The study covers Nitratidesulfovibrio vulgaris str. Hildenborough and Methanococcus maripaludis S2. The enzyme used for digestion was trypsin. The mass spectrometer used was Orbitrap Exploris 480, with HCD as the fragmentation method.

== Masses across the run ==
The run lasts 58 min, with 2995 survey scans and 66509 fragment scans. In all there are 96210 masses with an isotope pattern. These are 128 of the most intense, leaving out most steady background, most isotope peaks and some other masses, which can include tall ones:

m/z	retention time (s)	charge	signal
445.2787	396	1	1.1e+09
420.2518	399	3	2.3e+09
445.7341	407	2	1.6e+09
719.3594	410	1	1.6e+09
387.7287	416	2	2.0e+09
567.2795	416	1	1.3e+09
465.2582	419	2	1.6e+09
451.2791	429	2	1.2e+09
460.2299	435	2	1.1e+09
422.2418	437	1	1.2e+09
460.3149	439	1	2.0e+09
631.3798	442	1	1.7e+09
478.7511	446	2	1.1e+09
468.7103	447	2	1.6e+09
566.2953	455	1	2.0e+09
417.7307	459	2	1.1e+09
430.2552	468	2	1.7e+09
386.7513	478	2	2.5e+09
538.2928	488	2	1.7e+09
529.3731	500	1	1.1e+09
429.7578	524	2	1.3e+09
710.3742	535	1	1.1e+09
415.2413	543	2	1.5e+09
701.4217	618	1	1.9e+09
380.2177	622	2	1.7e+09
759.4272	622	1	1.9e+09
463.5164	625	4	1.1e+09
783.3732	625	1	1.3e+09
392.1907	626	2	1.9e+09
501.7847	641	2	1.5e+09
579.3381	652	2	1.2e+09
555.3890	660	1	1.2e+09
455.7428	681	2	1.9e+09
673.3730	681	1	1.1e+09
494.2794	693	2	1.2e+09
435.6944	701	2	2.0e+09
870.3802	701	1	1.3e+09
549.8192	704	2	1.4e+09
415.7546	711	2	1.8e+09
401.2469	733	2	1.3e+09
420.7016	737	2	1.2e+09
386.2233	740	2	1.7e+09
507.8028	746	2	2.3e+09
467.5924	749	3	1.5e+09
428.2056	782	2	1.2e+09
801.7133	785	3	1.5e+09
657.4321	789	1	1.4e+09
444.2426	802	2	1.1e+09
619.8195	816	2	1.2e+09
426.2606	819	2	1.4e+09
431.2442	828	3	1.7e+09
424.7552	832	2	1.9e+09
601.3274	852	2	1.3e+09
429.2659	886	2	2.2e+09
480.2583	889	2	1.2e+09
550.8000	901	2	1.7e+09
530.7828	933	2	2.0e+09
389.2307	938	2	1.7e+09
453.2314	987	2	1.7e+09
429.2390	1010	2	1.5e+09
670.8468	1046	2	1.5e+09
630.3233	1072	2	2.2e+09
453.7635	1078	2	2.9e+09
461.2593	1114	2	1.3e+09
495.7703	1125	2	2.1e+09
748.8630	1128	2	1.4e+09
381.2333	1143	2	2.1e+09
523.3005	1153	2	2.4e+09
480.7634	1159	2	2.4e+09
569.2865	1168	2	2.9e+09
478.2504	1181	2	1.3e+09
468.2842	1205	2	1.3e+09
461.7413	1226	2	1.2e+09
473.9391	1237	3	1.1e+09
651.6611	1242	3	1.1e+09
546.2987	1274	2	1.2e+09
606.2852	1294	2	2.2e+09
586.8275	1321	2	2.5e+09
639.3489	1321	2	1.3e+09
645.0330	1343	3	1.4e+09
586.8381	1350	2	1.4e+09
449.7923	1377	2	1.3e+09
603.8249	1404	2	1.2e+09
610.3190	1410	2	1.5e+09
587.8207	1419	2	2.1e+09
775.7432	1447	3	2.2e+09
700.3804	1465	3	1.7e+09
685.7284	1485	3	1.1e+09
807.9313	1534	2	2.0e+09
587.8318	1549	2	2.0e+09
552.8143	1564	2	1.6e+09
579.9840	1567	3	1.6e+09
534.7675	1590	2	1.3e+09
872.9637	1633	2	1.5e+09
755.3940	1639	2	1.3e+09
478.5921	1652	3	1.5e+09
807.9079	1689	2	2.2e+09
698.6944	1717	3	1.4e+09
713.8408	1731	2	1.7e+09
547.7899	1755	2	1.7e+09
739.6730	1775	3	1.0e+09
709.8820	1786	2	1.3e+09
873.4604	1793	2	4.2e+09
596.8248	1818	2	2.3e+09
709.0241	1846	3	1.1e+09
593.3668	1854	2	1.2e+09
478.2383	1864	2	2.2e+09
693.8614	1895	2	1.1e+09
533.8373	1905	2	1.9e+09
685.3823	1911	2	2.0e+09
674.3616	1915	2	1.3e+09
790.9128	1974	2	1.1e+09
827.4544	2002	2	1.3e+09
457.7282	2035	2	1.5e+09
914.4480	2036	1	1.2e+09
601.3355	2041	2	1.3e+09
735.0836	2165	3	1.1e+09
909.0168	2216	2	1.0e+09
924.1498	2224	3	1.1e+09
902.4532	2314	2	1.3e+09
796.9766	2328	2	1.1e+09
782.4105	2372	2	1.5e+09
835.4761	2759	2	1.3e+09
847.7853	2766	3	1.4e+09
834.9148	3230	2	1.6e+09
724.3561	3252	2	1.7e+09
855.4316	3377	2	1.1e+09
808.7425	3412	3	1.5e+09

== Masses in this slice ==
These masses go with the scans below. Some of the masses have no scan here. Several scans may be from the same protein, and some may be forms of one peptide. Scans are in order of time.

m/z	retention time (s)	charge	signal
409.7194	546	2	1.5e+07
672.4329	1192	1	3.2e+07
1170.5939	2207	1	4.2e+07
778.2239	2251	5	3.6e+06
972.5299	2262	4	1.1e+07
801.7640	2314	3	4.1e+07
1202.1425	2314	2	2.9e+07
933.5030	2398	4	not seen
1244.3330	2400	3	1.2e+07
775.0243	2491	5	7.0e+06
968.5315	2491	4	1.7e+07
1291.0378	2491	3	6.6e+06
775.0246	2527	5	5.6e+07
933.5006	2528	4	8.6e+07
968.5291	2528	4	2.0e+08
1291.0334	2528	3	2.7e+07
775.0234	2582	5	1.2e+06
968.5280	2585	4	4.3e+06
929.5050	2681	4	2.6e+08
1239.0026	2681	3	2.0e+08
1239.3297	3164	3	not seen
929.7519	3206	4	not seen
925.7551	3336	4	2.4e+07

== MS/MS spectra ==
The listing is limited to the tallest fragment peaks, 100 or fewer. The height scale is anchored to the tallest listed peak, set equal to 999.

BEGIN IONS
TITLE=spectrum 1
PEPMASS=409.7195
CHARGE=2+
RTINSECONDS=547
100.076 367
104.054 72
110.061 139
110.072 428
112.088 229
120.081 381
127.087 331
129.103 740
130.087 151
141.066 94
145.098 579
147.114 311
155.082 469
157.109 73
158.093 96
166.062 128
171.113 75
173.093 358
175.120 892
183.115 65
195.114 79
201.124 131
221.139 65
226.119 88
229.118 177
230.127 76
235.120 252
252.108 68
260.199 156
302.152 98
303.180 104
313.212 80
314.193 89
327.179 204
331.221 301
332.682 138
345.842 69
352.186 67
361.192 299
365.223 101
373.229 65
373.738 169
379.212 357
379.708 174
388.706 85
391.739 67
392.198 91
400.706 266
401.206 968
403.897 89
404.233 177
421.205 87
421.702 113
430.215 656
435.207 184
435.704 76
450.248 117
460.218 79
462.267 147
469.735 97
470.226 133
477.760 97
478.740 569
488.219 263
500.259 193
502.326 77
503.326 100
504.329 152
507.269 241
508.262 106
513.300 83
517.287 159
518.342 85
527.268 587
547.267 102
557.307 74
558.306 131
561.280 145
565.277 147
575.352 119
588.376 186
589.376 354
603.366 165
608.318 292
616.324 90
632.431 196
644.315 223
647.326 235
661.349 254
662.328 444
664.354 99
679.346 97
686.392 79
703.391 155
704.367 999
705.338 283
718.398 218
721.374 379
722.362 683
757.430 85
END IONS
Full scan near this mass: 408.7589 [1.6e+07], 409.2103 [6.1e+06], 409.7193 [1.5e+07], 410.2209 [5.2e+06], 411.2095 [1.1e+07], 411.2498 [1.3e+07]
Top candidate: PGFGERR [90%]
Source protein: Chaperonin GroEL (groEL, Q72AL6, Nitratidesulfovibrio vulgaris)
Labelled peaks:
y1 175.12
y2 331.22
y4 517.29
y5 664.35
y5++ 332.68
y6 721.37
y6++ 361.19
b2 155.08
b3 302.15
b5 488.22
b6 644.32
y1-H2O 157.11
y1-NH3 158.09
y2-H2O 313.21
y2-NH3 314.19
y4-NH3 500.26
y5-NH3 647.33
y6-H2O++ 352.19
a2 127.09
a5 460.22
a6 616.32
precursor-NH3++ 401.21
imm(R-NH3) 112.09
imm(F) 120.08

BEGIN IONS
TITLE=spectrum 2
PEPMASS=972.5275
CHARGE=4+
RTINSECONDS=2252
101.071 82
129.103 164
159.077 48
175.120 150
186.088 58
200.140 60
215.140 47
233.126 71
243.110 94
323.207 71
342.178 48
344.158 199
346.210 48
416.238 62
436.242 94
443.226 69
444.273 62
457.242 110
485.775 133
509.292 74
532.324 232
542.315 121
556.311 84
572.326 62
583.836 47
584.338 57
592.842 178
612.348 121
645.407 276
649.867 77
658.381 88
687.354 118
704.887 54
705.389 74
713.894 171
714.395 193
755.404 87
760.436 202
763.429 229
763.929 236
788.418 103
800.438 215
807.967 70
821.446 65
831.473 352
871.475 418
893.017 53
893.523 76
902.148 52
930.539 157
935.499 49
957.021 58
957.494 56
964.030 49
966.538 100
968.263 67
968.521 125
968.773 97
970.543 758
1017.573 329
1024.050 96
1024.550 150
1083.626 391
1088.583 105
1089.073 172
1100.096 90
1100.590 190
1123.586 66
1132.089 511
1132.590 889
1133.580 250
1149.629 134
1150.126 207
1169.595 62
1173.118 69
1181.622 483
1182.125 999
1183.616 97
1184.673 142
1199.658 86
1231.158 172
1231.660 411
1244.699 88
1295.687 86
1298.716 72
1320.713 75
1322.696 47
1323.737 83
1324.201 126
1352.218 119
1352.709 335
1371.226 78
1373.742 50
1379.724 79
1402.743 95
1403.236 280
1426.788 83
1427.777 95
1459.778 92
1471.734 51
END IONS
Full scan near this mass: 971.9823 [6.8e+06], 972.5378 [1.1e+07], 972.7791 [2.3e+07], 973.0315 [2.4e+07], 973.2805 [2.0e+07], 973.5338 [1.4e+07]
Top candidate: KAMLQDIAVLTGGQVVSEDM(+15.99)GIKLENISVADLGTAKR [99%]
Source protein: Chaperonin GroEL (groEL, Q72AL6, Nitratidesulfovibrio vulgaris)
Labelled peaks:
y1 175.12
y5 532.32
y6 645.41
y6++ 323.21
y7 760.44
y8 831.47
y8++ 416.24
y9 930.54
y10 1017.57
y10++ 509.29
y12 1244.70
y13 1373.74
y15++ 807.97
y17++ 893.02
y18++ 966.54
y19++ 1024.05
y20++ 1088.58
y21++ 1132.09
y22++ 1181.62
y23++ 1231.16
y26++ 1352.22
y27++ 1402.74
y27+++ 935.50
b2 200.14
b5 572.33
b6 687.35
b7 800.44
b8 871.48
b8++ 436.24
b9 970.54
b9++ 485.78
b10 1083.63
b10++ 542.32
b11 1184.67
b11++ 592.84
b13 1298.72
b13++ 649.87
b14 1426.79
b14++ 713.89
b15++ 763.43
y21-CH4SO++ 1100.10
y21-NH3++ 1123.59
y22-CH4SO++ 1149.63
y22-NH3++ 1173.12
b11-H2O++ 583.84
b12-H2O++ 612.35
b14-H2O++ 704.89
precursor-NH3++++ 968.26
internal TG 159.08
internal GQ 186.09
internal LT 215.14
internal GGQ 243.11
internal GGQV 342.18
internal TGGQ 344.16
imm(Q) 101.07
b11-H2O++ isotope 584.34
b14-H2O++ isotope 705.39
b14++ isotope 714.40
b15++ isotope 763.93
y17++ isotope 893.52
precursor-NH3++++ isotope 968.52
precursor-NH3++++ 2nd isotope 968.77
y19++ isotope 1024.55
y21-CH4SO++ isotope 1100.59
y21++ isotope 1132.59
y22-CH4SO++ isotope 1150.13
y22++ isotope 1182.13
y23++ isotope 1231.66
y26++ isotope 1352.71
y27++ isotope 1403.24

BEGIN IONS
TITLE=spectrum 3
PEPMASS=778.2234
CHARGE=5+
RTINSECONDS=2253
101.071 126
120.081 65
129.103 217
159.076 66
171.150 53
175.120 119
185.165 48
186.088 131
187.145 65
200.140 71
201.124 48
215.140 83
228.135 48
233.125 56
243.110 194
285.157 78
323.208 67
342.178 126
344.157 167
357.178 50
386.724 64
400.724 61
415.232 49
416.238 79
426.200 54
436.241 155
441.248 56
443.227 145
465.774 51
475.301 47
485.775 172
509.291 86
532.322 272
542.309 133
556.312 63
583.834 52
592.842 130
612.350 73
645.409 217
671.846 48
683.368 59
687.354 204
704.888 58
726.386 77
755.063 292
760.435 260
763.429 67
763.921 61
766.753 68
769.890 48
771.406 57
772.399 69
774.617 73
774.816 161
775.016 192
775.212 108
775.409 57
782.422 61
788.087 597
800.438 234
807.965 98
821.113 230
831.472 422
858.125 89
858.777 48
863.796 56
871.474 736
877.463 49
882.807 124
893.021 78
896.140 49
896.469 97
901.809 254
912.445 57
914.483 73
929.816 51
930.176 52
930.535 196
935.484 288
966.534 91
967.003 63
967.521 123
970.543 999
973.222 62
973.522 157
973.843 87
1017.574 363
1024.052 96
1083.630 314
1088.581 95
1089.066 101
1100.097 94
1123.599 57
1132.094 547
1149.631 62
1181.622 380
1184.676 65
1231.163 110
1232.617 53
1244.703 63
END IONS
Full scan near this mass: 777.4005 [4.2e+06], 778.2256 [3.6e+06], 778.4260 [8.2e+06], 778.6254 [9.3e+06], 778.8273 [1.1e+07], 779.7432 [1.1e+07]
Same neutral mass as scan 2, at another charge and at about the same time. The peaks in common include scan 2's y17++, y18++, y19++, y20++, y21++, y22++, y23++ and y27+++.
Top candidate: KAMLQDIAVLTGGQVVSEDM(+15.99)GIKLENISVADLGTAKR [99%]
Source protein: Chaperonin GroEL (groEL, Q72AL6, Nitratidesulfovibrio vulgaris)
Labelled peaks:
y1 175.12
y4 475.30
y5 532.32
y6 645.41
y6++ 323.21
y7 760.44
y8 831.47
y8++ 416.24
y9 930.54
y9++ 465.77
y10 1017.57
y10++ 509.29
y12 1244.70
y15++ 807.97
y17++ 893.02
y18++ 966.53
y19++ 1024.05
y20++ 1088.58
y21++ 1132.09
y21+++ 755.06
y22++ 1181.62
y22+++ 788.09
y23++ 1231.16
y23+++ 821.11
y24+++ 863.80
y25+++ 882.81
y26+++ 901.81
y27+++ 935.48
b2 200.14
b6 687.35
b7 800.44
b7++ 400.72
b8 871.47
b8++ 436.24
b9 970.54
b9++ 485.78
b10 1083.63
b11 1184.68
b11++ 592.84
b15++ 763.43
y21-CH4SO++ 1100.10
y22-CH4SO++ 1149.63
b7-H2O 782.42
b11-H2O++ 583.83
b12-H2O++ 612.35
b14-H2O++ 704.89
precursor-H2O^5 774.62
precursor-NH3^5 774.82
internal TG 159.08
internal GQ 186.09
internal LT-CO 187.15
internal IS 201.12
internal LT 215.14
internal QV 228.14
internal GGQ 243.11
internal GQV 285.16
internal GGQV 342.18
internal TGGQ 344.16
internal LQD 357.18
imm(Q) 101.07
precursor-NH3^5 isotope 775.02
precursor-NH3^5 2nd isotope 775.21
precursor-NH3^5 3rd isotope 775.41

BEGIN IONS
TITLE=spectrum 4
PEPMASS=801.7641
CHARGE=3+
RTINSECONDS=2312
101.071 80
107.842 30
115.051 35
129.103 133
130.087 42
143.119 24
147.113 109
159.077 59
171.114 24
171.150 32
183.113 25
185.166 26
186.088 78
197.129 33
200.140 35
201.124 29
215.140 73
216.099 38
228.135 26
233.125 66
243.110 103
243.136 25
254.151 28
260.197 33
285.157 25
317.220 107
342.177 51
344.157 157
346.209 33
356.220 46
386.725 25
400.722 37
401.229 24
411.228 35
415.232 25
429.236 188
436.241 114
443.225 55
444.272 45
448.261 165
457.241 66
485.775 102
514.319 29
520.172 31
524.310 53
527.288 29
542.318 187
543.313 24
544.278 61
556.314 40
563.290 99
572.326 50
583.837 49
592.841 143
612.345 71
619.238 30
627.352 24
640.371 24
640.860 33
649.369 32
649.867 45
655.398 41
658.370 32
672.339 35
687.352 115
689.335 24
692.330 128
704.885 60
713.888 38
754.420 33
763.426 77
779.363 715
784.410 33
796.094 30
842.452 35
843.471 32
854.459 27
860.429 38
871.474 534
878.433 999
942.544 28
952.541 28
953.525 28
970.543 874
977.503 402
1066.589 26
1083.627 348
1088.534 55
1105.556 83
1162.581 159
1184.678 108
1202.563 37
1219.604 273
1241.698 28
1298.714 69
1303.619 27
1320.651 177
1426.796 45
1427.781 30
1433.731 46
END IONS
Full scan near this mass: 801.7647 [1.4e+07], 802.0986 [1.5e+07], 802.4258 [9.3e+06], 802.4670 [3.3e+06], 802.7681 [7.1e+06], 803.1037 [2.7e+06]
Relative to scan 3, this peptide measures about 1483.81 Da lighter. The peaks in common include scan 3's b8, b8++, b9, b9++, b10, b11, b11++ and b15++.
Top candidate: KAMLQDIAVLTGGQVVSEDMGIK [99%]
Source protein: Chaperonin GroEL (groEL, Q72AL6, Nitratidesulfovibrio vulgaris)
Labelled peaks:
y1 147.11
y2 260.20
y3 317.22
y4 448.26
y5 563.29
y6 692.33
y7 779.36
y8 878.43
y9 977.50
y10 1105.56
y11 1162.58
y12 1219.60
y13 1320.65
y14 1433.73
b2 200.14
b5 572.33
b6 687.35
b7++ 400.72
b8 871.47
b8++ 436.24
b9 970.54
b9++ 485.78
b10 1083.63
b10++ 542.32
b11 1184.68
b11++ 592.84
b12 1241.70
b13 1298.71
b13++ 649.87
b14++ 713.89
b15++ 763.43
y1-H2O 129.10
y1-NH3 130.09
y8-H2O 860.43
y10-NH3 1088.53
y10-H2O++ 544.28
y13-NH3 1303.62
b2-NH3 183.11
b9-H2O 952.54
b9-NH3 953.53
b11-H2O++ 583.84
b12-H2O++ 612.35
b13-H2O++ 640.86
b14-H2O++ 704.89
b15-H2O++ 754.42
a9 942.54
precursor-NH3+++ 796.09
internal GG 115.05
internal AV-CO 143.12
internal TG 159.08
internal AV 171.11
internal GQ 186.09
internal LT-H2O 197.13
internal LT 215.14
internal TGG 216.10
internal QV 228.14
internal GGQ 243.11
internal GQV 285.16
internal GGQV 342.18
internal TGGQ 344.16
imm(Q) 101.07

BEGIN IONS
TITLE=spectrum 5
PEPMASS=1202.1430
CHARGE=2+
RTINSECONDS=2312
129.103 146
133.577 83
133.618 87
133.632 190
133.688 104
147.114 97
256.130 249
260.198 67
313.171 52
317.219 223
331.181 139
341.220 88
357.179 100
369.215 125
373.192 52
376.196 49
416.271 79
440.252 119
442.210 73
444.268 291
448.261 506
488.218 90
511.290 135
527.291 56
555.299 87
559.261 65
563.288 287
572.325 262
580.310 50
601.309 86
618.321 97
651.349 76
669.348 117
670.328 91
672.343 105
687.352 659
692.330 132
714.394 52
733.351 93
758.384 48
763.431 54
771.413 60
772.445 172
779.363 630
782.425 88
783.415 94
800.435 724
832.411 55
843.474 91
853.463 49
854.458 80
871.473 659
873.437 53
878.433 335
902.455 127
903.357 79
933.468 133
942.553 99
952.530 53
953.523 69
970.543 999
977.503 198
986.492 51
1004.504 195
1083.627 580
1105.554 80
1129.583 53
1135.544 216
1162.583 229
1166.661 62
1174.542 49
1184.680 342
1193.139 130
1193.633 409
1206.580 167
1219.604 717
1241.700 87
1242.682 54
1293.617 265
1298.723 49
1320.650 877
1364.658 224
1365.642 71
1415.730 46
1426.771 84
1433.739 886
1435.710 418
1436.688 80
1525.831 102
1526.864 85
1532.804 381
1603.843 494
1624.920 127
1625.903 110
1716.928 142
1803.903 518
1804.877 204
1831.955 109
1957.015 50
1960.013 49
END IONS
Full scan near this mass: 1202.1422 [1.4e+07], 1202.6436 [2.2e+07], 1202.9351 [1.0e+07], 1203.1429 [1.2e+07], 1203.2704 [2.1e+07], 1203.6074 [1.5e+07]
Same neutral mass as scan 4, at another charge and at about the same time. Recurring here: scan 4's y7, y8, y9, y10, y11, y12, y13 and y14.
Top candidate: KAMLQDIAVLTGGQVVSEDMGIK [99%]
Source protein: Chaperonin GroEL (groEL, Q72AL6, Nitratidesulfovibrio vulgaris)
Labelled peaks:
y1 147.11
y2 260.20
y3 317.22
y4 448.26
y5 563.29
y6 692.33
y7 779.36
y8 878.43
y9 977.50
y10 1105.55
y11 1162.58
y12 1219.60
y13 1320.65
y14 1433.74
y15 1532.80
y16 1603.84
y17 1716.93
y18 1831.96
y19 1960.01
b3 331.18
b4 444.27
b5 572.33
b6 687.35
b7 800.44
b8 871.47
b9 970.54
b10 1083.63
b11 1184.68
b12 1241.70
b13 1298.72
b14 1426.77
b15++ 763.43
b16 1624.92
y1-H2O 129.10
y14-H2O 1415.73
y22-NH3++ 1129.58
b3-H2O 313.17
b5-NH3 555.30
b6-H2O 669.35
b6-NH3 670.33
b7-H2O 782.43
b7-NH3 783.42
b8-H2O 853.46
b9-H2O 952.53
b9-NH3 953.52
b11-H2O 1166.66
a4 416.27
a7 772.45
a8 843.47
a9 942.55
precursor-H2O++ 1193.14
precursor-NH3++ 1193.63
internal LQD 357.18
internal MLQ 373.19
internal MLQD 488.22

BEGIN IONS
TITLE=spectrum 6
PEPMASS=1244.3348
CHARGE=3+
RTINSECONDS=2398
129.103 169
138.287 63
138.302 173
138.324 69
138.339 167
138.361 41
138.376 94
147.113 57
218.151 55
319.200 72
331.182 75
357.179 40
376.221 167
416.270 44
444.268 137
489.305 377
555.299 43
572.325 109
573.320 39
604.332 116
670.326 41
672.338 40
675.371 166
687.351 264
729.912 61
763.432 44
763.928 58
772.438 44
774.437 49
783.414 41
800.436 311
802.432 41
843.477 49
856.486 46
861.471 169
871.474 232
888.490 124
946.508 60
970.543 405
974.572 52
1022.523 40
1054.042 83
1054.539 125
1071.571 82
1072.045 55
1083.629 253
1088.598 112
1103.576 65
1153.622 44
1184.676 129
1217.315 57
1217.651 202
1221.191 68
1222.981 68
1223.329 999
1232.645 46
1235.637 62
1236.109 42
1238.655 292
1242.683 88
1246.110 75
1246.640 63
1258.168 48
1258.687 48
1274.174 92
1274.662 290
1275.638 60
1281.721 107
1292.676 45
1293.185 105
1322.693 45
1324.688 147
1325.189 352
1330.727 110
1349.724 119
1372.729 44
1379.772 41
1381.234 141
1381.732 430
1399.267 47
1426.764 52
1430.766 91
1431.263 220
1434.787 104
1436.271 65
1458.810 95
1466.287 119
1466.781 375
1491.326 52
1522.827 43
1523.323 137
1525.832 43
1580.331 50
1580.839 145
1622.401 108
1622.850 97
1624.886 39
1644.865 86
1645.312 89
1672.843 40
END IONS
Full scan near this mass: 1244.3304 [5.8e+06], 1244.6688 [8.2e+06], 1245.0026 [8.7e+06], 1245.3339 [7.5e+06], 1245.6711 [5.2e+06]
Relative to scan 3, this peptide measures about 156.10 Da lighter. Shared peaks include scan 3's b6, b7, b8, b9, b10, b11 and b15++. Shifted by that mass: scan 3's y4 to 319.20 (y3 here), y5 to 376.22 (y4 here), y6 to 489.31 (y5 here), y7 to 604.33 (y6 here), y8 to 675.37 (y7 here).
Top candidate: KAMLQDIAVLTGGQVVSEDM(+15.99)GIKLENISVADLGTAK [99%]
Source protein: Chaperonin GroEL (groEL, Q72AL6, Nitratidesulfovibrio vulgaris)
Labelled peaks:
y1 147.11
y2 218.15
y3 319.20
y4 376.22
y5 489.31
y6 604.33
y7 675.37
y8 774.44
y9 861.47
y11 1088.60
y12 1217.65
y13 1330.73
y14 1458.81
y14++ 729.91
y17++ 888.49
y20++ 1054.04
y21++ 1103.58
y25++ 1274.17
y26++ 1324.69
y27++ 1381.23
y28++ 1430.77
y29++ 1466.29
y30++ 1522.83
y31++ 1580.33
b3 331.18
b4 444.27
b5 572.33
b6 687.35
b7 800.44
b8 871.47
b9 970.54
b10 1083.63
b11 1184.68
b14 1426.76
b15 1525.83
b15++ 763.43
b16 1624.89
b17++ 856.49
y1-H2O 129.10
y11-NH3 1071.57
y26-CH4SO++ 1292.68
y27-NH3++ 1372.73
b5-NH3 555.30
b6-NH3 670.33
b7-NH3 783.41
b21-NH3++ 1072.05
a4 416.27
a7 772.44
a8 843.48
precursor-NH3+++ 1238.66
internal LQD 357.18
b15++ isotope 763.93
y20++ isotope 1054.54
y26-CH4SO++ isotope 1293.19
y26++ isotope 1325.19
y27++ isotope 1381.73
y28++ isotope 1431.26
y29++ isotope 1466.78
y30++ isotope 1523.32
y31++ isotope 1580.84

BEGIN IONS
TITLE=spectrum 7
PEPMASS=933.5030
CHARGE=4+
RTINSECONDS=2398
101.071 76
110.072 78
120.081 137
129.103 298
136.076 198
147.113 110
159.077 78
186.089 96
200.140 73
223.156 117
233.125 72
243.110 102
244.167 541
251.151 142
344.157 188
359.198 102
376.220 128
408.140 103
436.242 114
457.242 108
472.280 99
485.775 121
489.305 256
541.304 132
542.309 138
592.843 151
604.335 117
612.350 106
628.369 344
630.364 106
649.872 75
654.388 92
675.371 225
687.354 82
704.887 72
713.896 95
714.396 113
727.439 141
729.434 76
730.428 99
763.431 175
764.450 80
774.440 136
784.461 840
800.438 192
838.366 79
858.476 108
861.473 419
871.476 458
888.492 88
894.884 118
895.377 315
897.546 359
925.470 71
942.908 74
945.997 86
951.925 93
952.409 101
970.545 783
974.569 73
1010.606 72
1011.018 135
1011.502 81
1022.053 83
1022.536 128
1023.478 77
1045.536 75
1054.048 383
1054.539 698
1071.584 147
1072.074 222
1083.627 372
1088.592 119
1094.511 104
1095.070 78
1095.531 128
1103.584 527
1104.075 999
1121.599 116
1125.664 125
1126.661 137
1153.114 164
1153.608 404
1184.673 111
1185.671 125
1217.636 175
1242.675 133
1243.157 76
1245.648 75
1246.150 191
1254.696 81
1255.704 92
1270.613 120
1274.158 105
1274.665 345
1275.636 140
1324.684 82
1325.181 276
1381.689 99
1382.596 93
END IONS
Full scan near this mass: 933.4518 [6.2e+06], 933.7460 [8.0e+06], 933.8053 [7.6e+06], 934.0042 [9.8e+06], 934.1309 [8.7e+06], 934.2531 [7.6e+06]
Same neutral mass as scan 6, in a different charge state and at about the same time. Recurring here: scan 6's y9, y11, y12, y17++, y20++, y21++, y25++ and y26++.
Top candidate: KAMLQDIAVLTGGQVVSEDM(+15.99)GIKLENISVADLGTAK [99%]
Source protein: Chaperonin GroEL (groEL, Q72AL6, Nitratidesulfovibrio vulgaris)
Labelled peaks:
y1 147.11
y4 376.22
y5 489.31
y6 604.34
y7 675.37
y8 774.44
y9 861.47
y10 974.57
y11 1088.59
y12 1217.64
y17++ 888.49
y18++ 946.00
y20++ 1054.05
y21++ 1103.58
y22++ 1153.11
y24++ 1245.65
y25++ 1274.16
y26++ 1324.68
b2 200.14
b6 687.35
b7 800.44
b8 871.48
b8++ 436.24
b9 970.55
b9++ 485.78
b10 1083.63
b11 1184.67
b11++ 592.84
b13++ 649.87
b14++ 713.90
b15++ 763.43
y1-H2O 129.10
y4-NH3 359.20
y5-NH3 472.28
y11-NH3 1071.58
y20-NH3++ 1045.54
y21-NH3++ 1095.07
b12-H2O++ 612.35
b14-H2O++ 704.89
internal GGQ 243.11
internal TGGQ 344.16
imm(Q) 101.07
b14++ isotope 714.40
y22++ isotope 1153.61
b11 isotope 1185.67
y24++ isotope 1246.15
Probable second peptide in the scan: EGKDGFGFNAATGEYEDLIGVGVIDPK (3+), giving y2 244.17, y6 628.37, y7 727.44, y8 784.46, y9 897.55, y11 1125.66, y12 1254.70

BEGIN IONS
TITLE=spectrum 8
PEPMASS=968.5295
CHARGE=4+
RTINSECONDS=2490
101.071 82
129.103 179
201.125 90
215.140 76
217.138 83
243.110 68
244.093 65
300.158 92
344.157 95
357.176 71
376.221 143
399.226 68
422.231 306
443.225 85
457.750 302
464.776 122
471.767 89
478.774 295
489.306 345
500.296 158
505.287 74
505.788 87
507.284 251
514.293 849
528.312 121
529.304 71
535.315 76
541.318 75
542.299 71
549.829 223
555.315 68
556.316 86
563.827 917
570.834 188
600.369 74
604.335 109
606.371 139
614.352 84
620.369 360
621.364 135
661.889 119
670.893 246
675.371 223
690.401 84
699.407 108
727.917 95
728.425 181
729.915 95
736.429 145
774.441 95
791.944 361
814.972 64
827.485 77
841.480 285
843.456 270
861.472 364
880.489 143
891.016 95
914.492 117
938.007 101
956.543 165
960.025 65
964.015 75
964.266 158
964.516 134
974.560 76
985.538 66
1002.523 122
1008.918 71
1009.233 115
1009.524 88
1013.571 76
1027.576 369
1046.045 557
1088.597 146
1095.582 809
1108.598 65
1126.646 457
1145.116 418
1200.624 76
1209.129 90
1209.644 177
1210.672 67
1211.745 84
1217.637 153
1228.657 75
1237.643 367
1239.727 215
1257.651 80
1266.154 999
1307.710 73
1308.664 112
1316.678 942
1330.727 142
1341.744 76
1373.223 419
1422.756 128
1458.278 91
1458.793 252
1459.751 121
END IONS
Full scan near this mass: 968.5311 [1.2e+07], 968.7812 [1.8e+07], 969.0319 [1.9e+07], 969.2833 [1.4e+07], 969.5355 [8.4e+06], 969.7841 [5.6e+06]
Against scan 7, the neutral mass is about 140.11 Da heavier. Recurring here: scan 7's y5, y6, y7, y8, y9, y10, y11 and y12.
Top candidate: RKAMLQDIAVLTGGQVVSEDMGIKLENISVADLGTAK [99%]
Source protein: Chaperonin GroEL (groEL, Q72AL6, Nitratidesulfovibrio vulgaris)
Labelled peaks:
y4 376.22
y5 489.31
y6 604.34
y7 675.37
y8 774.44
y9 861.47
y10 974.56
y11 1088.60
y12 1217.64
y13 1330.73
y14++ 729.92
y16++ 814.97
y17++ 880.49
y18++ 938.01
y19++ 1002.52
y20++ 1046.05
y21++ 1095.58
y22++ 1145.12
y23++ 1209.13
y24++ 1237.64
y25++ 1266.15
y26++ 1316.68
y27++ 1373.22
y28++ 1422.76
y29++ 1458.28
b5 600.37
b6 728.43
b7 843.46
b7++ 422.23
b8 956.54
b8++ 478.77
b9 1027.58
b9++ 514.29
b10 1126.65
b10++ 563.83
b11 1239.73
b11++ 620.37
b12++ 670.89
b13++ 699.41
b14++ 727.92
b15++ 791.94
b16++ 841.48
b17++ 891.02
y1-H2O 129.10
y2-NH3 201.13
y12-NH3 1200.62
y24-H2O++ 1228.66
y25-NH3++ 1257.65
b9-H2O++ 505.29
b10-NH3++ 555.32
b12-H2O++ 661.89
b13-H2O++ 690.40
precursor-H2O++++ 964.02
precursor-NH3++++ 964.27
internal LT 215.14
internal GGQ 243.11
internal QD 244.09
internal DIA 300.16
internal TGGQ 344.16
internal LQD 357.18
internal DIAV 399.23
imm(Q) 101.07
b9-H2O++ isotope 505.79
precursor-NH3++++ isotope 964.52

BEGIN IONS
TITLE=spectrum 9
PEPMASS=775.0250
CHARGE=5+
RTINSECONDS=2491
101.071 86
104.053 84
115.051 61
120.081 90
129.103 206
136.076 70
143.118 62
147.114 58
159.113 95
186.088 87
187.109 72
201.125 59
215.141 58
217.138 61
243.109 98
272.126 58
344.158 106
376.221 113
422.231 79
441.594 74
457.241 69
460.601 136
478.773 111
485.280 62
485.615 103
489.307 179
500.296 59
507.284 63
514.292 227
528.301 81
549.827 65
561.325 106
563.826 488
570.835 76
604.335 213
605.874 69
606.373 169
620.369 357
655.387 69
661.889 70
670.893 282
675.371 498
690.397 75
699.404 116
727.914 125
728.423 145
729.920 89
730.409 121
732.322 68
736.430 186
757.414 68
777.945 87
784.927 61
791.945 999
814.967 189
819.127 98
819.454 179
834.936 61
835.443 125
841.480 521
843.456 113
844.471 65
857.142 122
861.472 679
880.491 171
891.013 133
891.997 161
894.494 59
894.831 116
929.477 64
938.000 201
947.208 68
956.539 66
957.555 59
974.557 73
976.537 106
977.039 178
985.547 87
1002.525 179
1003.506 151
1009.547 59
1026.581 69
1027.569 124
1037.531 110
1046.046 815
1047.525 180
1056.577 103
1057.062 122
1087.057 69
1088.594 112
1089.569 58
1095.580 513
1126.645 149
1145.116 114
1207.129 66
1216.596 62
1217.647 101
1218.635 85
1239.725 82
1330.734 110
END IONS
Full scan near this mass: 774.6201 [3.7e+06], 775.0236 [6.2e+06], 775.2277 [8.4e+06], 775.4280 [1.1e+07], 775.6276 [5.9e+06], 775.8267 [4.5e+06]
Same neutral mass as scan 8, in a different charge state and at about the same time. Shared peaks include scan 8's y14++, y16++, y17++, y18++, y19++, y20++, y21++ and y22++.
Top candidate: RKAMLQDIAVLTGGQVVSEDMGIKLENISVADLGTAK [99%]
Source protein: Chaperonin GroEL (groEL, Q72AL6, Nitratidesulfovibrio vulgaris)
Labelled peaks:
y1 147.11
y4 376.22
y5 489.31
y6 604.34
y7 675.37
y9 861.47
y10 974.56
y11 1088.59
y12 1217.65
y13 1330.73
y14++ 729.92
y16++ 814.97
y17++ 880.49
y18++ 938.00
y19++ 1002.53
y20++ 1046.05
y21++ 1095.58
y22++ 1145.12
b6 728.42
b7 843.46
b7++ 422.23
b8 956.54
b8++ 478.77
b9 1027.57
b9++ 514.29
b10 1126.65
b10++ 563.83
b11 1239.73
b11++ 620.37
b12++ 670.89
b13++ 699.40
b14++ 727.91
b14+++ 485.62
b15++ 791.95
b15+++ 528.30
b16++ 841.48
b16+++ 561.33
b17++ 891.01
b23++ 1207.13
y1-H2O 129.10
y2-NH3 201.13
y8-NH3 757.41
y15-NH3++ 777.95
y20-NH3++ 1037.53
y21-NH3++ 1087.06
b12-H2O++ 661.89
b13-H2O++ 690.40
internal GG 115.05
internal VS-CO 159.11
internal GQ 186.09
internal VS 187.11
internal LT 215.14
internal GGQ 243.11
internal TGGQ 344.16
imm(Q) 101.07
imm(M) 104.05

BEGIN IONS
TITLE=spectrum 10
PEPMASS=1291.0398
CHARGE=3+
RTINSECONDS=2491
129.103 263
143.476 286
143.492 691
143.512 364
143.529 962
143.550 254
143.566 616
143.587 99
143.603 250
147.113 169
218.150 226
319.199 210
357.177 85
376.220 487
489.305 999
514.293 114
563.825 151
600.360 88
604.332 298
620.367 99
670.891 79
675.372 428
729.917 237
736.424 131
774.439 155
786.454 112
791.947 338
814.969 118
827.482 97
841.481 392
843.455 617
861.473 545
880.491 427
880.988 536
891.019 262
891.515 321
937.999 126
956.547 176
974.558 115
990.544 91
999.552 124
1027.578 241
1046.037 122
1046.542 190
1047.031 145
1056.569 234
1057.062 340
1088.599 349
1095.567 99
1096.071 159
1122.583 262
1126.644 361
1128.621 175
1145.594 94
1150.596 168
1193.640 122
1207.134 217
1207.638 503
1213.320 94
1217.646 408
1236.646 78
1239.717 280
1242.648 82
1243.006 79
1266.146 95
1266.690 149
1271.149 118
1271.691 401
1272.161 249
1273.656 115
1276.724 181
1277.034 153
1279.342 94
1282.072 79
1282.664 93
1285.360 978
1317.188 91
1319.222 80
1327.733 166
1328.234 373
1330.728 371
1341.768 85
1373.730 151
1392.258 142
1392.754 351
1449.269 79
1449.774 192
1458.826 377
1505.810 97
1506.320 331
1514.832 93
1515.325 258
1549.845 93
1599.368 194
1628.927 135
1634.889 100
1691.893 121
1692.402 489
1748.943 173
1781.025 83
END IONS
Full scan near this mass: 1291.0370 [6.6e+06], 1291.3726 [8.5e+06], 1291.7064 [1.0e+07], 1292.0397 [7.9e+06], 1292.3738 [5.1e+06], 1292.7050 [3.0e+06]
The same neutral mass as scan 8, at another charge and at about the same time. Recurring here: scan 8's y13, y14++, y16++, y17++, y18++, y20++, y21++ and y25++.
Top candidate: RKAMLQDIAVLTGGQVVSEDMGIKLENISVADLGTAK [95%]
Source protein: Chaperonin GroEL (groEL, Q72AL6, Nitratidesulfovibrio vulgaris)
Labelled peaks:
y1 147.11
y2 218.15
y3 319.20
y4 376.22
y5 489.31
y6 604.33
y7 675.37
y8 774.44
y9 861.47
y10 974.56
y11 1088.60
y12 1217.65
y13 1330.73
y14 1458.83
y14++ 729.92
y15++ 786.45
y16 1628.93
y16++ 814.97
y17++ 880.49
y18++ 938.00
y20++ 1046.04
y21++ 1095.57
y25++ 1266.15
y30++ 1514.83
b5 600.36
b7 843.46
b8 956.55
b9 1027.58
b9++ 514.29
b10 1126.64
b10++ 563.83
b11 1239.72
b11++ 620.37
b12++ 670.89
b15++ 791.95
b16++ 841.48
b17 1781.03
b17++ 891.02
b20++ 1056.57
b22++ 1150.60
b23++ 1207.13
b25++ 1327.73
b26++ 1392.26
b27++ 1449.27
b28++ 1505.81
b32++ 1691.89
y1-H2O 129.10
y29-NH3++ 1449.77
y30-NH3++ 1506.32
b19-NH3++ 990.54
b25-NH3++ 1319.22
precursor-NH3+++ 1285.36
internal LQD 357.18
y17++ isotope 880.99
b17++ isotope 891.52
y20++ isotope 1046.54
b20++ isotope 1057.06
y21++ isotope 1096.07
b23++ isotope 1207.64
b25++ isotope 1328.23
b26++ isotope 1392.75
y30++ isotope 1515.33

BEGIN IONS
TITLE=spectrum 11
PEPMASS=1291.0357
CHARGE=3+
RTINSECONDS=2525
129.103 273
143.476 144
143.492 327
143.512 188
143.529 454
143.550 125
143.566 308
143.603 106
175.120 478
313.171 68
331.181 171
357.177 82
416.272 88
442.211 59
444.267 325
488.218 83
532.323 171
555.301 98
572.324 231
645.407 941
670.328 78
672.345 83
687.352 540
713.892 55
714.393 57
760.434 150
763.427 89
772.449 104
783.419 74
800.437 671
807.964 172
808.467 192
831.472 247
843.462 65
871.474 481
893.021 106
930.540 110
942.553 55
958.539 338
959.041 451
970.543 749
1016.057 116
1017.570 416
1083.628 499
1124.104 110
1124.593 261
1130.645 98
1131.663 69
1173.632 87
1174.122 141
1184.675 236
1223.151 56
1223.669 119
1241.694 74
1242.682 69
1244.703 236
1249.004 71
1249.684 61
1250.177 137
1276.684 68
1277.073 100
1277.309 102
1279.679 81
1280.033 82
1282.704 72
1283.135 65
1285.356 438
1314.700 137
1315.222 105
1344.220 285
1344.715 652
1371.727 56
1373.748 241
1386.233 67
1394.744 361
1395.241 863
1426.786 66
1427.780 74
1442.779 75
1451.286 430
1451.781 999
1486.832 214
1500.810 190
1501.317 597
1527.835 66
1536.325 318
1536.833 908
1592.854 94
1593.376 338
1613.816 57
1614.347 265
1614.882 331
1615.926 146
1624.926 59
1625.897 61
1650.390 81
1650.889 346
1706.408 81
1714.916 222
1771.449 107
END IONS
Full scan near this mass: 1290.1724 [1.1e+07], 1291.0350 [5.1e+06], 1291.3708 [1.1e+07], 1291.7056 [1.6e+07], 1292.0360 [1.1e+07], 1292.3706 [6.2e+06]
Compared with scan 3, this peptide measures about 16.00 Da lighter. Recurring here: that scan's y6, y7, y8, y9, y10, y12, y15++ and y17++. Moved by the same mass, divided by the ion's charge: scan 3's y18++ to 958.54, y19++ to 1016.06, y21++ to 1124.10, y22++ to 1173.63, y23++ to 1223.15.
Top candidate: KAMLQDIAVLTGGQVVSEDMGIKLENISVADLGTAKR [99%]
Source protein: Chaperonin GroEL (groEL, Q72AL6, Nitratidesulfovibrio vulgaris)
Labelled peaks:
y1 175.12
y5 532.32
y6 645.41
y7 760.43
y8 831.47
y9 930.54
y10 1017.57
y11 1130.65
y12 1244.70
y13 1373.75
y14 1486.83
y15++ 807.96
y17++ 893.02
y18++ 958.54
y19++ 1016.06
y21++ 1124.10
y22++ 1173.63
y23++ 1223.15
y26++ 1344.22
y27++ 1394.74
y28++ 1451.29
y29++ 1500.81
y30++ 1536.33
y31++ 1592.85
y32++ 1650.39
b3 331.18
b4 444.27
b5 572.32
b6 687.35
b7 800.44
b8 871.47
b9 970.54
b10 1083.63
b11 1184.68
b12 1241.69
b14 1426.79
b14++ 713.89
b15++ 763.43
b16 1624.93
b24++ 1249.68
b27++ 1427.78
y27-NH3++ 1386.23
y28-NH3++ 1442.78
y30-NH3++ 1527.84
b3-H2O 313.17
b5-NH3 555.30
b6-NH3 670.33
b7-NH3 783.42
b12-H2O 1223.67
a4 416.27
a9 942.55
precursor-NH3+++ 1285.36
internal LQD 357.18
internal MLQD 488.22
b14++ isotope 714.39
y15++ isotope 808.47
y18++ isotope 959.04
b24++ isotope 1250.18
y26++ isotope 1344.72
y27++ isotope 1395.24
y28++ isotope 1451.78
y29++ isotope 1501.32
y30++ isotope 1536.83

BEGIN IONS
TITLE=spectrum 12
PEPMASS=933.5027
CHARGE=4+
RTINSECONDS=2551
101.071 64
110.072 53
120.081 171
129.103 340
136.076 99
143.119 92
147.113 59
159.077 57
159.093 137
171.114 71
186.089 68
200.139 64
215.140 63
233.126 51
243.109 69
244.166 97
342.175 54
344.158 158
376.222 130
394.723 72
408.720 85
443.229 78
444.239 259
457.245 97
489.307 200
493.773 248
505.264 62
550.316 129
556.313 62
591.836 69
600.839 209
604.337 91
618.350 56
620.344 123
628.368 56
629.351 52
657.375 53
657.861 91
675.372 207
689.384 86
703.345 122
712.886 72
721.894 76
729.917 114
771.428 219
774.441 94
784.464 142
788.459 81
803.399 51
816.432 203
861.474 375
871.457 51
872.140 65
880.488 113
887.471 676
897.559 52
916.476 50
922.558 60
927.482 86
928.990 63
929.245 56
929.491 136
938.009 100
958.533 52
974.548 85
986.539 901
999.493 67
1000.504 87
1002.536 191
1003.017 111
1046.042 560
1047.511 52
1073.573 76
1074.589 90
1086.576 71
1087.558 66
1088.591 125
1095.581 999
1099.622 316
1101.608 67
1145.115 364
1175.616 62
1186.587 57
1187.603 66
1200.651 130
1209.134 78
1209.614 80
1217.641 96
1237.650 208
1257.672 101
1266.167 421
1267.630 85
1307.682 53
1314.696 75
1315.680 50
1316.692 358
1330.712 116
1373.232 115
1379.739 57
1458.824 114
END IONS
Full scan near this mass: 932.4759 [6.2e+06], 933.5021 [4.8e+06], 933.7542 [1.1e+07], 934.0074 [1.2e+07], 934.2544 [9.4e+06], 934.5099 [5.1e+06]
The same neutral mass as scan 6, at another charge, but 3 min later. A modification may sit on another residue here, which would move the fragments between the two sites. The peaks in common include that scan's y7, y8, y9, y11, y12, y13, y14 and y14++.
Top candidate: KAM(+15.99)LQDIAVLTGGQVVSEDMGIKLENISVADLGTAK [99%]
Source protein: Chaperonin GroEL (groEL, Q72AL6, Nitratidesulfovibrio vulgaris)
Labelled peaks:
y1 147.11
y4 376.22
y5 489.31
y6 604.34
y7 675.37
y8 774.44
y9 861.47
y10 974.55
y11 1088.59
y12 1217.64
y13 1330.71
y14 1458.82
y14++ 729.92
y17++ 880.49
y18++ 938.01
y19++ 1002.54
y20++ 1046.04
y21++ 1095.58
y22++ 1145.12
y23++ 1209.13
y24++ 1237.65
y25++ 1266.17
y26++ 1316.69
y27++ 1373.23
b2 200.14
b6 703.35
b7 816.43
b7++ 408.72
b8 887.47
b8++ 444.24
b9 986.54
b9++ 493.77
b10 1099.62
b10++ 550.32
b11 1200.65
b11++ 600.84
b12 1257.67
b12++ 629.35
b13 1314.70
b13++ 657.86
b14++ 721.89
b15++ 771.43
b18++ 928.99
y1-H2O 129.10
y18-NH3++ 929.49
y21-H2O++ 1086.58
y26-H2O++ 1307.68
b4-NH3 443.23
b11-H2O++ 591.84
b12-H2O++ 620.34
b14-H2O++ 712.89
precursor-NH3++++ 929.25
internal TG 159.08
internal GQ 186.09
internal LT 215.14
internal GGQ 243.11
internal TGGQ 344.16
imm(Q) 101.07
Probable second peptide in the scan: AVSSKPEWNWFSTTTADVVALQETK (3+), giving b2 171.11, y4 505.26, y5 618.35, y6 689.38, y7 788.46, b9 999.49

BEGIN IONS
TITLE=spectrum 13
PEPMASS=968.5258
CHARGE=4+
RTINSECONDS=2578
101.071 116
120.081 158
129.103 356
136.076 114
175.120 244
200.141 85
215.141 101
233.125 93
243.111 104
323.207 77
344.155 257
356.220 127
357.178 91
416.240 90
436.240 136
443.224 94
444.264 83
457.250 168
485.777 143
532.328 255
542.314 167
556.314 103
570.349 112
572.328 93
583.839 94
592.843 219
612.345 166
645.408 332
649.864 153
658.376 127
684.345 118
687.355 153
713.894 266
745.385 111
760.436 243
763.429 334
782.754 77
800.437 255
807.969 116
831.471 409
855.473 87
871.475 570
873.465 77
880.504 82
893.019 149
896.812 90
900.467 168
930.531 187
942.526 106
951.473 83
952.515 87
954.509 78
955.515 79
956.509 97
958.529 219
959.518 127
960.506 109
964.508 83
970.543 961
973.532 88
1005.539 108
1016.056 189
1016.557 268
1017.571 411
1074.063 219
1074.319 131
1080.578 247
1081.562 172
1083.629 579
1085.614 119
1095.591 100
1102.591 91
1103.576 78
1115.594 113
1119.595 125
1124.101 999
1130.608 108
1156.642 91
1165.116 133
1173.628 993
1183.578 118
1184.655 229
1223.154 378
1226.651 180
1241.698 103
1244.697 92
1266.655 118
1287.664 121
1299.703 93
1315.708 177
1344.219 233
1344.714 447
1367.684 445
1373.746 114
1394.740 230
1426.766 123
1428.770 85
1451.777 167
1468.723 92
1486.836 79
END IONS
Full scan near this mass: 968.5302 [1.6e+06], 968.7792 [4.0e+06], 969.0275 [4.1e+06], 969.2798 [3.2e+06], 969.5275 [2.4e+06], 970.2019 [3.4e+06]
Same neutral mass as scan 11, at another charge. Shared peaks include scan 11's y17++, y18++, y19++, y21++, y22++, y23++, y26++ and y27++.
Top candidate: KAMLQDIAVLTGGQVVSEDMGIKLENISVADLGTAKR [99%]
Source protein: Chaperonin GroEL (groEL, Q72AL6, Nitratidesulfovibrio vulgaris)
Labelled peaks:
y1 175.12
y5 532.33
y6 645.41
y6++ 323.21
y7 760.44
y8 831.47
y8++ 416.24
y9 930.53
y10 1017.57
y12 1244.70
y13 1373.75
y14 1486.84
y15++ 807.97
y17++ 893.02
y18++ 958.53
y19++ 1016.06
y20++ 1080.58
y21++ 1124.10
y22++ 1173.63
y22+++ 782.75
y23++ 1223.15
y25++ 1315.71
y26++ 1344.22
y27++ 1394.74
b2 200.14
b4 444.26
b5 572.33
b6 687.36
b7 800.44
b8 871.48
b8++ 436.24
b9 970.54
b9++ 485.78
b10 1083.63
b10++ 542.31
b11++ 592.84
b12 1241.70
b13++ 649.86
b14 1426.77
b14++ 713.89
b15++ 763.43
y21-NH3++ 1115.59
y22-NH3++ 1165.12
b11-H2O++ 583.84
b12-H2O++ 612.35
internal LT 215.14
internal GGQ 243.11
internal LQD 357.18
imm(Q) 101.07
y19++ isotope 1016.56
y26++ isotope 1344.71

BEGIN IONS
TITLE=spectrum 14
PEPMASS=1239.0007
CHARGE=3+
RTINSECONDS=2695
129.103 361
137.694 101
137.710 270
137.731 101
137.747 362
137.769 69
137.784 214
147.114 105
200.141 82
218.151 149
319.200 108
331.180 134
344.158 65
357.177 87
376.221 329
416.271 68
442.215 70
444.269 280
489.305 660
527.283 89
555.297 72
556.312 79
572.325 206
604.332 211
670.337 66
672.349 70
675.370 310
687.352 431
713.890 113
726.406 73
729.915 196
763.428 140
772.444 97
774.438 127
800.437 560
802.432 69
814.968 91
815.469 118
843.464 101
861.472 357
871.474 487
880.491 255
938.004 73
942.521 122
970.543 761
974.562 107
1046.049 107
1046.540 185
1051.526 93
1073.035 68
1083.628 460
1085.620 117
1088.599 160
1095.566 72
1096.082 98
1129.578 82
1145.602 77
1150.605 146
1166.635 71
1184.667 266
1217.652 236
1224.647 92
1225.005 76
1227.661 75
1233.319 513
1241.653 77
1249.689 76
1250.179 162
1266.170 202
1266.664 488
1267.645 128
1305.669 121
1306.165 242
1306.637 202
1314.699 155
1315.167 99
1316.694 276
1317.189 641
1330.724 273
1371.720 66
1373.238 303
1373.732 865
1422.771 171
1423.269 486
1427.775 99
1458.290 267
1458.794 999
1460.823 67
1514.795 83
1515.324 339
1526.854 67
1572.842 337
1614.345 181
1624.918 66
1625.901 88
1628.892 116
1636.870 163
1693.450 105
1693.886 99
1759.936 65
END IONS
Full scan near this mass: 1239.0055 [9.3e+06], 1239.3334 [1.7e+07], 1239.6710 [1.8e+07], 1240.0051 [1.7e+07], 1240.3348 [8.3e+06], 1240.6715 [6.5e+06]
Against scan 12, the neutral mass is about 16.00 Da lighter. The peaks in common include scan 12's y14++, y17++, y18++, y20++, y21++, y25++, y26++ and y27++. Moved by the same mass: scan 12's b6 to 687.35, b7 to 800.44, b8 to 871.47, b9 to 970.54, b10 to 1083.63.
Top candidate: KAMLQDIAVLTGGQVVSEDMGIKLENISVADLGTAK [99%]
Source protein: Chaperonin GroEL (groEL, Q72AL6, Nitratidesulfovibrio vulgaris)
Labelled peaks:
y1 147.11
y2 218.15
y3 319.20
y4 376.22
y5 489.31
y6 604.33
y7 675.37
y8 774.44
y9 861.47
y10 974.56
y11 1088.60
y12 1217.65
y13 1330.72
y14++ 729.92
y16++ 814.97
y17++ 880.49
y18++ 938.00
y20++ 1046.05
y21++ 1095.57
y25++ 1266.17
y26++ 1316.69
y27++ 1373.24
y28++ 1422.77
y29++ 1458.29
b2 200.14
b3 331.18
b4 444.27
b5 572.33
b6 687.35
b7 800.44
b8 871.47
b9 970.54
b10 1083.63
b11 1184.67
b14++ 713.89
b15++ 763.43
b16 1624.92
b24++ 1249.69
b27++ 1427.78
y1-H2O 129.10
y9-H2O 843.46
b5-NH3 555.30
b25-NH3++ 1305.67
a4 416.27
a7 772.44
precursor-NH3+++ 1233.32
internal TGGQ 344.16
internal LQD 357.18
y16++ isotope 815.47
y25++ isotope 1266.66
b25-NH3++ isotope 1306.17
y26++ isotope 1317.19
y27++ isotope 1373.73
y28++ isotope 1423.27

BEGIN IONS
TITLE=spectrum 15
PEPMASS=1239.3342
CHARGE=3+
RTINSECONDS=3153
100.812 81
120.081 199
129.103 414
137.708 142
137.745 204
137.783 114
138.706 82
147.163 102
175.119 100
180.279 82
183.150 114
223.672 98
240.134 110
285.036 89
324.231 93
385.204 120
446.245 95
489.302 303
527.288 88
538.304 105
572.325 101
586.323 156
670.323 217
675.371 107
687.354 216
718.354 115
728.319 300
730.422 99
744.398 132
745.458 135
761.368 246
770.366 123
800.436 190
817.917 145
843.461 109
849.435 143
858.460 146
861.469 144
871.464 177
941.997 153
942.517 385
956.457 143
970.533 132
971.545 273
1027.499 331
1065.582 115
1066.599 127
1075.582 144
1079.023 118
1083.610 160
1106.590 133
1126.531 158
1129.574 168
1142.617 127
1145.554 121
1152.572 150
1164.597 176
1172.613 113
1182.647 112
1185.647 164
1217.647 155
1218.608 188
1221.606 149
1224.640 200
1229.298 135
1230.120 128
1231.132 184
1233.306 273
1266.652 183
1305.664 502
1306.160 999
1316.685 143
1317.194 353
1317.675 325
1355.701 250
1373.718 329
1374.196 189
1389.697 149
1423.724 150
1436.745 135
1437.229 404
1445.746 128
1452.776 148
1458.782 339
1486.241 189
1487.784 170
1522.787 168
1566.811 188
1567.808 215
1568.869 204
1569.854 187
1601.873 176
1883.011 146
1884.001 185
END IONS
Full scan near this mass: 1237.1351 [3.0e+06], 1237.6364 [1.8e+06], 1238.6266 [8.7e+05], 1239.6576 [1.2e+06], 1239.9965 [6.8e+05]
Relative to scan 14, the neutral mass is about 1.00 Da heavier. Recurring here: scan 14's b7, b8, b9, b10, y5, y7, y9 and y12. Moved by the same mass, divided by the ion's charge: scan 14's y25++ to 1266.65, y26++ to 1317.19, y27++ to 1373.72, y29++ to 1458.78.
Top candidate: KAMLQDIAVLTGGQ(+0.98)VVSEDMGIKLENISVADLGTAK [60%] / KAMLQDIAVLTGGQVVSEDMGIKLEN(+0.98)ISVADLGTAK [10%] / KAMLQDIAVLTGGQVVSEDMGIKLENISVADLGTAK picked at isotope +1 [10%] / none of these [20%]
Source protein: Chaperonin GroEL (groEL, Q72AL6, Nitratidesulfovibrio vulgaris), if the peptide is right
Labelled peaks for the first candidate:
y5 489.30
y7 675.37
y9 861.47
y12 1217.65
y25++ 1266.65
y26++ 1317.19
y27++ 1373.72
y29++ 1458.78
b5 572.33
b6 687.35
b7 800.44
b8 871.46
b9 970.53
b10 1083.61
b22++ 1129.57
y1-H2O 129.10
y6-H2O 586.32
y9-H2O 843.46
b6-NH3 670.32
b10-NH3 1066.60
b25-H2O++ 1305.66
b25-NH3++ 1306.16
precursor-H2O+++ 1233.31

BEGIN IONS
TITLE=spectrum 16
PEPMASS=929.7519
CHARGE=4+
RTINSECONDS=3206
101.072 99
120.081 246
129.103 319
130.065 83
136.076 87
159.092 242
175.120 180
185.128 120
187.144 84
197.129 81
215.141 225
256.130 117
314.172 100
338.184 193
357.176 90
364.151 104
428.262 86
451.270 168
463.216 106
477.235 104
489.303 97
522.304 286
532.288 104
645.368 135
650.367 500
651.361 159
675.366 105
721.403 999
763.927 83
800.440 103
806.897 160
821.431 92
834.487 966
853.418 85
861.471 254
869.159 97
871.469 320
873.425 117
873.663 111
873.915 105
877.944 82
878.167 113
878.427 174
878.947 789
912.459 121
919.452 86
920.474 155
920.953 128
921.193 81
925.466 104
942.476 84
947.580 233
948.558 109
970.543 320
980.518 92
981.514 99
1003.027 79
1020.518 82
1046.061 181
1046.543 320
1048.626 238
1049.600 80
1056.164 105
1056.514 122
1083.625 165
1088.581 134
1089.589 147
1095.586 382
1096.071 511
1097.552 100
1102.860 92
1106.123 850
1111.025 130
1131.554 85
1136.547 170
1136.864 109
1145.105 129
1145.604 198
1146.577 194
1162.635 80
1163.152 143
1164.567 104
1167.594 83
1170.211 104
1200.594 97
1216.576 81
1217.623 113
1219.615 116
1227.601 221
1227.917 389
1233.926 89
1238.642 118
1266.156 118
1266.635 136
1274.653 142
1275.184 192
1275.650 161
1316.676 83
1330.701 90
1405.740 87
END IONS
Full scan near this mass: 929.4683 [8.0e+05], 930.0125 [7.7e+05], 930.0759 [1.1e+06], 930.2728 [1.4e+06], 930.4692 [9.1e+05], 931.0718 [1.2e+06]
Top candidate: KAMLQDIAVLTGGQVVSEDMGIKLENISVADLGTAK picked at isotope +1 [40%] / KAMLQDIAVLTGGQVVSEDMGIKLEN(+0.98)ISVADLGTAK [35%] / none of these [25%]
Source protein: Chaperonin GroEL (groEL, Q72AL6, Nitratidesulfovibrio vulgaris), if the peptide is right
Labelled peaks for the first candidate:
y5 489.30
y7 675.37
y7++ 338.18
y9 861.47
y11 1088.58
y12 1217.62
y13 1330.70
y21++ 1095.59
y22++ 1145.11
y25++ 1266.16
y26++ 1316.68
b7 800.44
b8 871.47
b9 970.54
b10 1083.63
y1-H2O 129.10
y12-NH3 1200.59
y14-NH3++ 721.40
internal LQD 357.18
imm(Q) 101.07
y11 isotope 1089.59
y22++ isotope 1145.60

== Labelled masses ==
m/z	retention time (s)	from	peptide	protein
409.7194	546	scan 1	PGFGERR	groEL
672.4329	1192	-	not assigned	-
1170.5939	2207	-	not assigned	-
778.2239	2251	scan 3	KAMLQDIAVLTGGQVVSEDM(+15.99)GIKLENISVADLGTAKR	groEL
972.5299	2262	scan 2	KAMLQDIAVLTGGQVVSEDM(+15.99)GIKLENISVADLGTAKR	groEL
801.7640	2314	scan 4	KAMLQDIAVLTGGQVVSEDMGIK	groEL
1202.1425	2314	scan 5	KAMLQDIAVLTGGQVVSEDMGIK	groEL
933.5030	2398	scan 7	KAMLQDIAVLTGGQVVSEDM(+15.99)GIKLENISVADLGTAK	groEL
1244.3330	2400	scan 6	KAMLQDIAVLTGGQVVSEDM(+15.99)GIKLENISVADLGTAK	groEL
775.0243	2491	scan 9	RKAMLQDIAVLTGGQVVSEDMGIKLENISVADLGTAK	groEL
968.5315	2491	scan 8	RKAMLQDIAVLTGGQVVSEDMGIKLENISVADLGTAK	groEL
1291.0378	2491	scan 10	RKAMLQDIAVLTGGQVVSEDMGIKLENISVADLGTAK	groEL
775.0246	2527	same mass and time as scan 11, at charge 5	KAMLQDIAVLTGGQVVSEDMGIKLENISVADLGTAKR	groEL
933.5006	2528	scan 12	KAM(+15.99)LQDIAVLTGGQVVSEDMGIKLENISVADLGTAK	groEL
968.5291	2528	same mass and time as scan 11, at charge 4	KAMLQDIAVLTGGQVVSEDMGIKLENISVADLGTAKR	groEL
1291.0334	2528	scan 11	KAMLQDIAVLTGGQVVSEDMGIKLENISVADLGTAKR	groEL
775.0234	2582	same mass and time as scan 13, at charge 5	KAMLQDIAVLTGGQVVSEDMGIKLENISVADLGTAKR	groEL
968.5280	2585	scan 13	KAMLQDIAVLTGGQVVSEDMGIKLENISVADLGTAKR	groEL
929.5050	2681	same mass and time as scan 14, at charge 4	KAMLQDIAVLTGGQVVSEDMGIKLENISVADLGTAK	groEL
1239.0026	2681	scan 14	KAMLQDIAVLTGGQVVSEDMGIKLENISVADLGTAK	groEL
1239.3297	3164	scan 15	KAMLQDIAVLTGGQ(+0.98)VVSEDMGIKLENISVADLGTAK (uncertain)	groEL, if the peptide is right
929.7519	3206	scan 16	KAMLQDIAVLTGGQVVSEDMGIKLENISVADLGTAK picked at isotope +1 (only a guess)	groEL, if the peptide is right
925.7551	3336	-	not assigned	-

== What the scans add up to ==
- Scans 1, 2, 3, 4, 5, 6, 7, 8, 9, 10, 11, 12, 13 and 14: 5 peptides of Chaperonin GroEL (groEL, Q72AL6, Nitratidesulfovibrio vulgaris). These scans cover residues 279-322 of its 547 residues. Scans 15 and 16 may belong here too.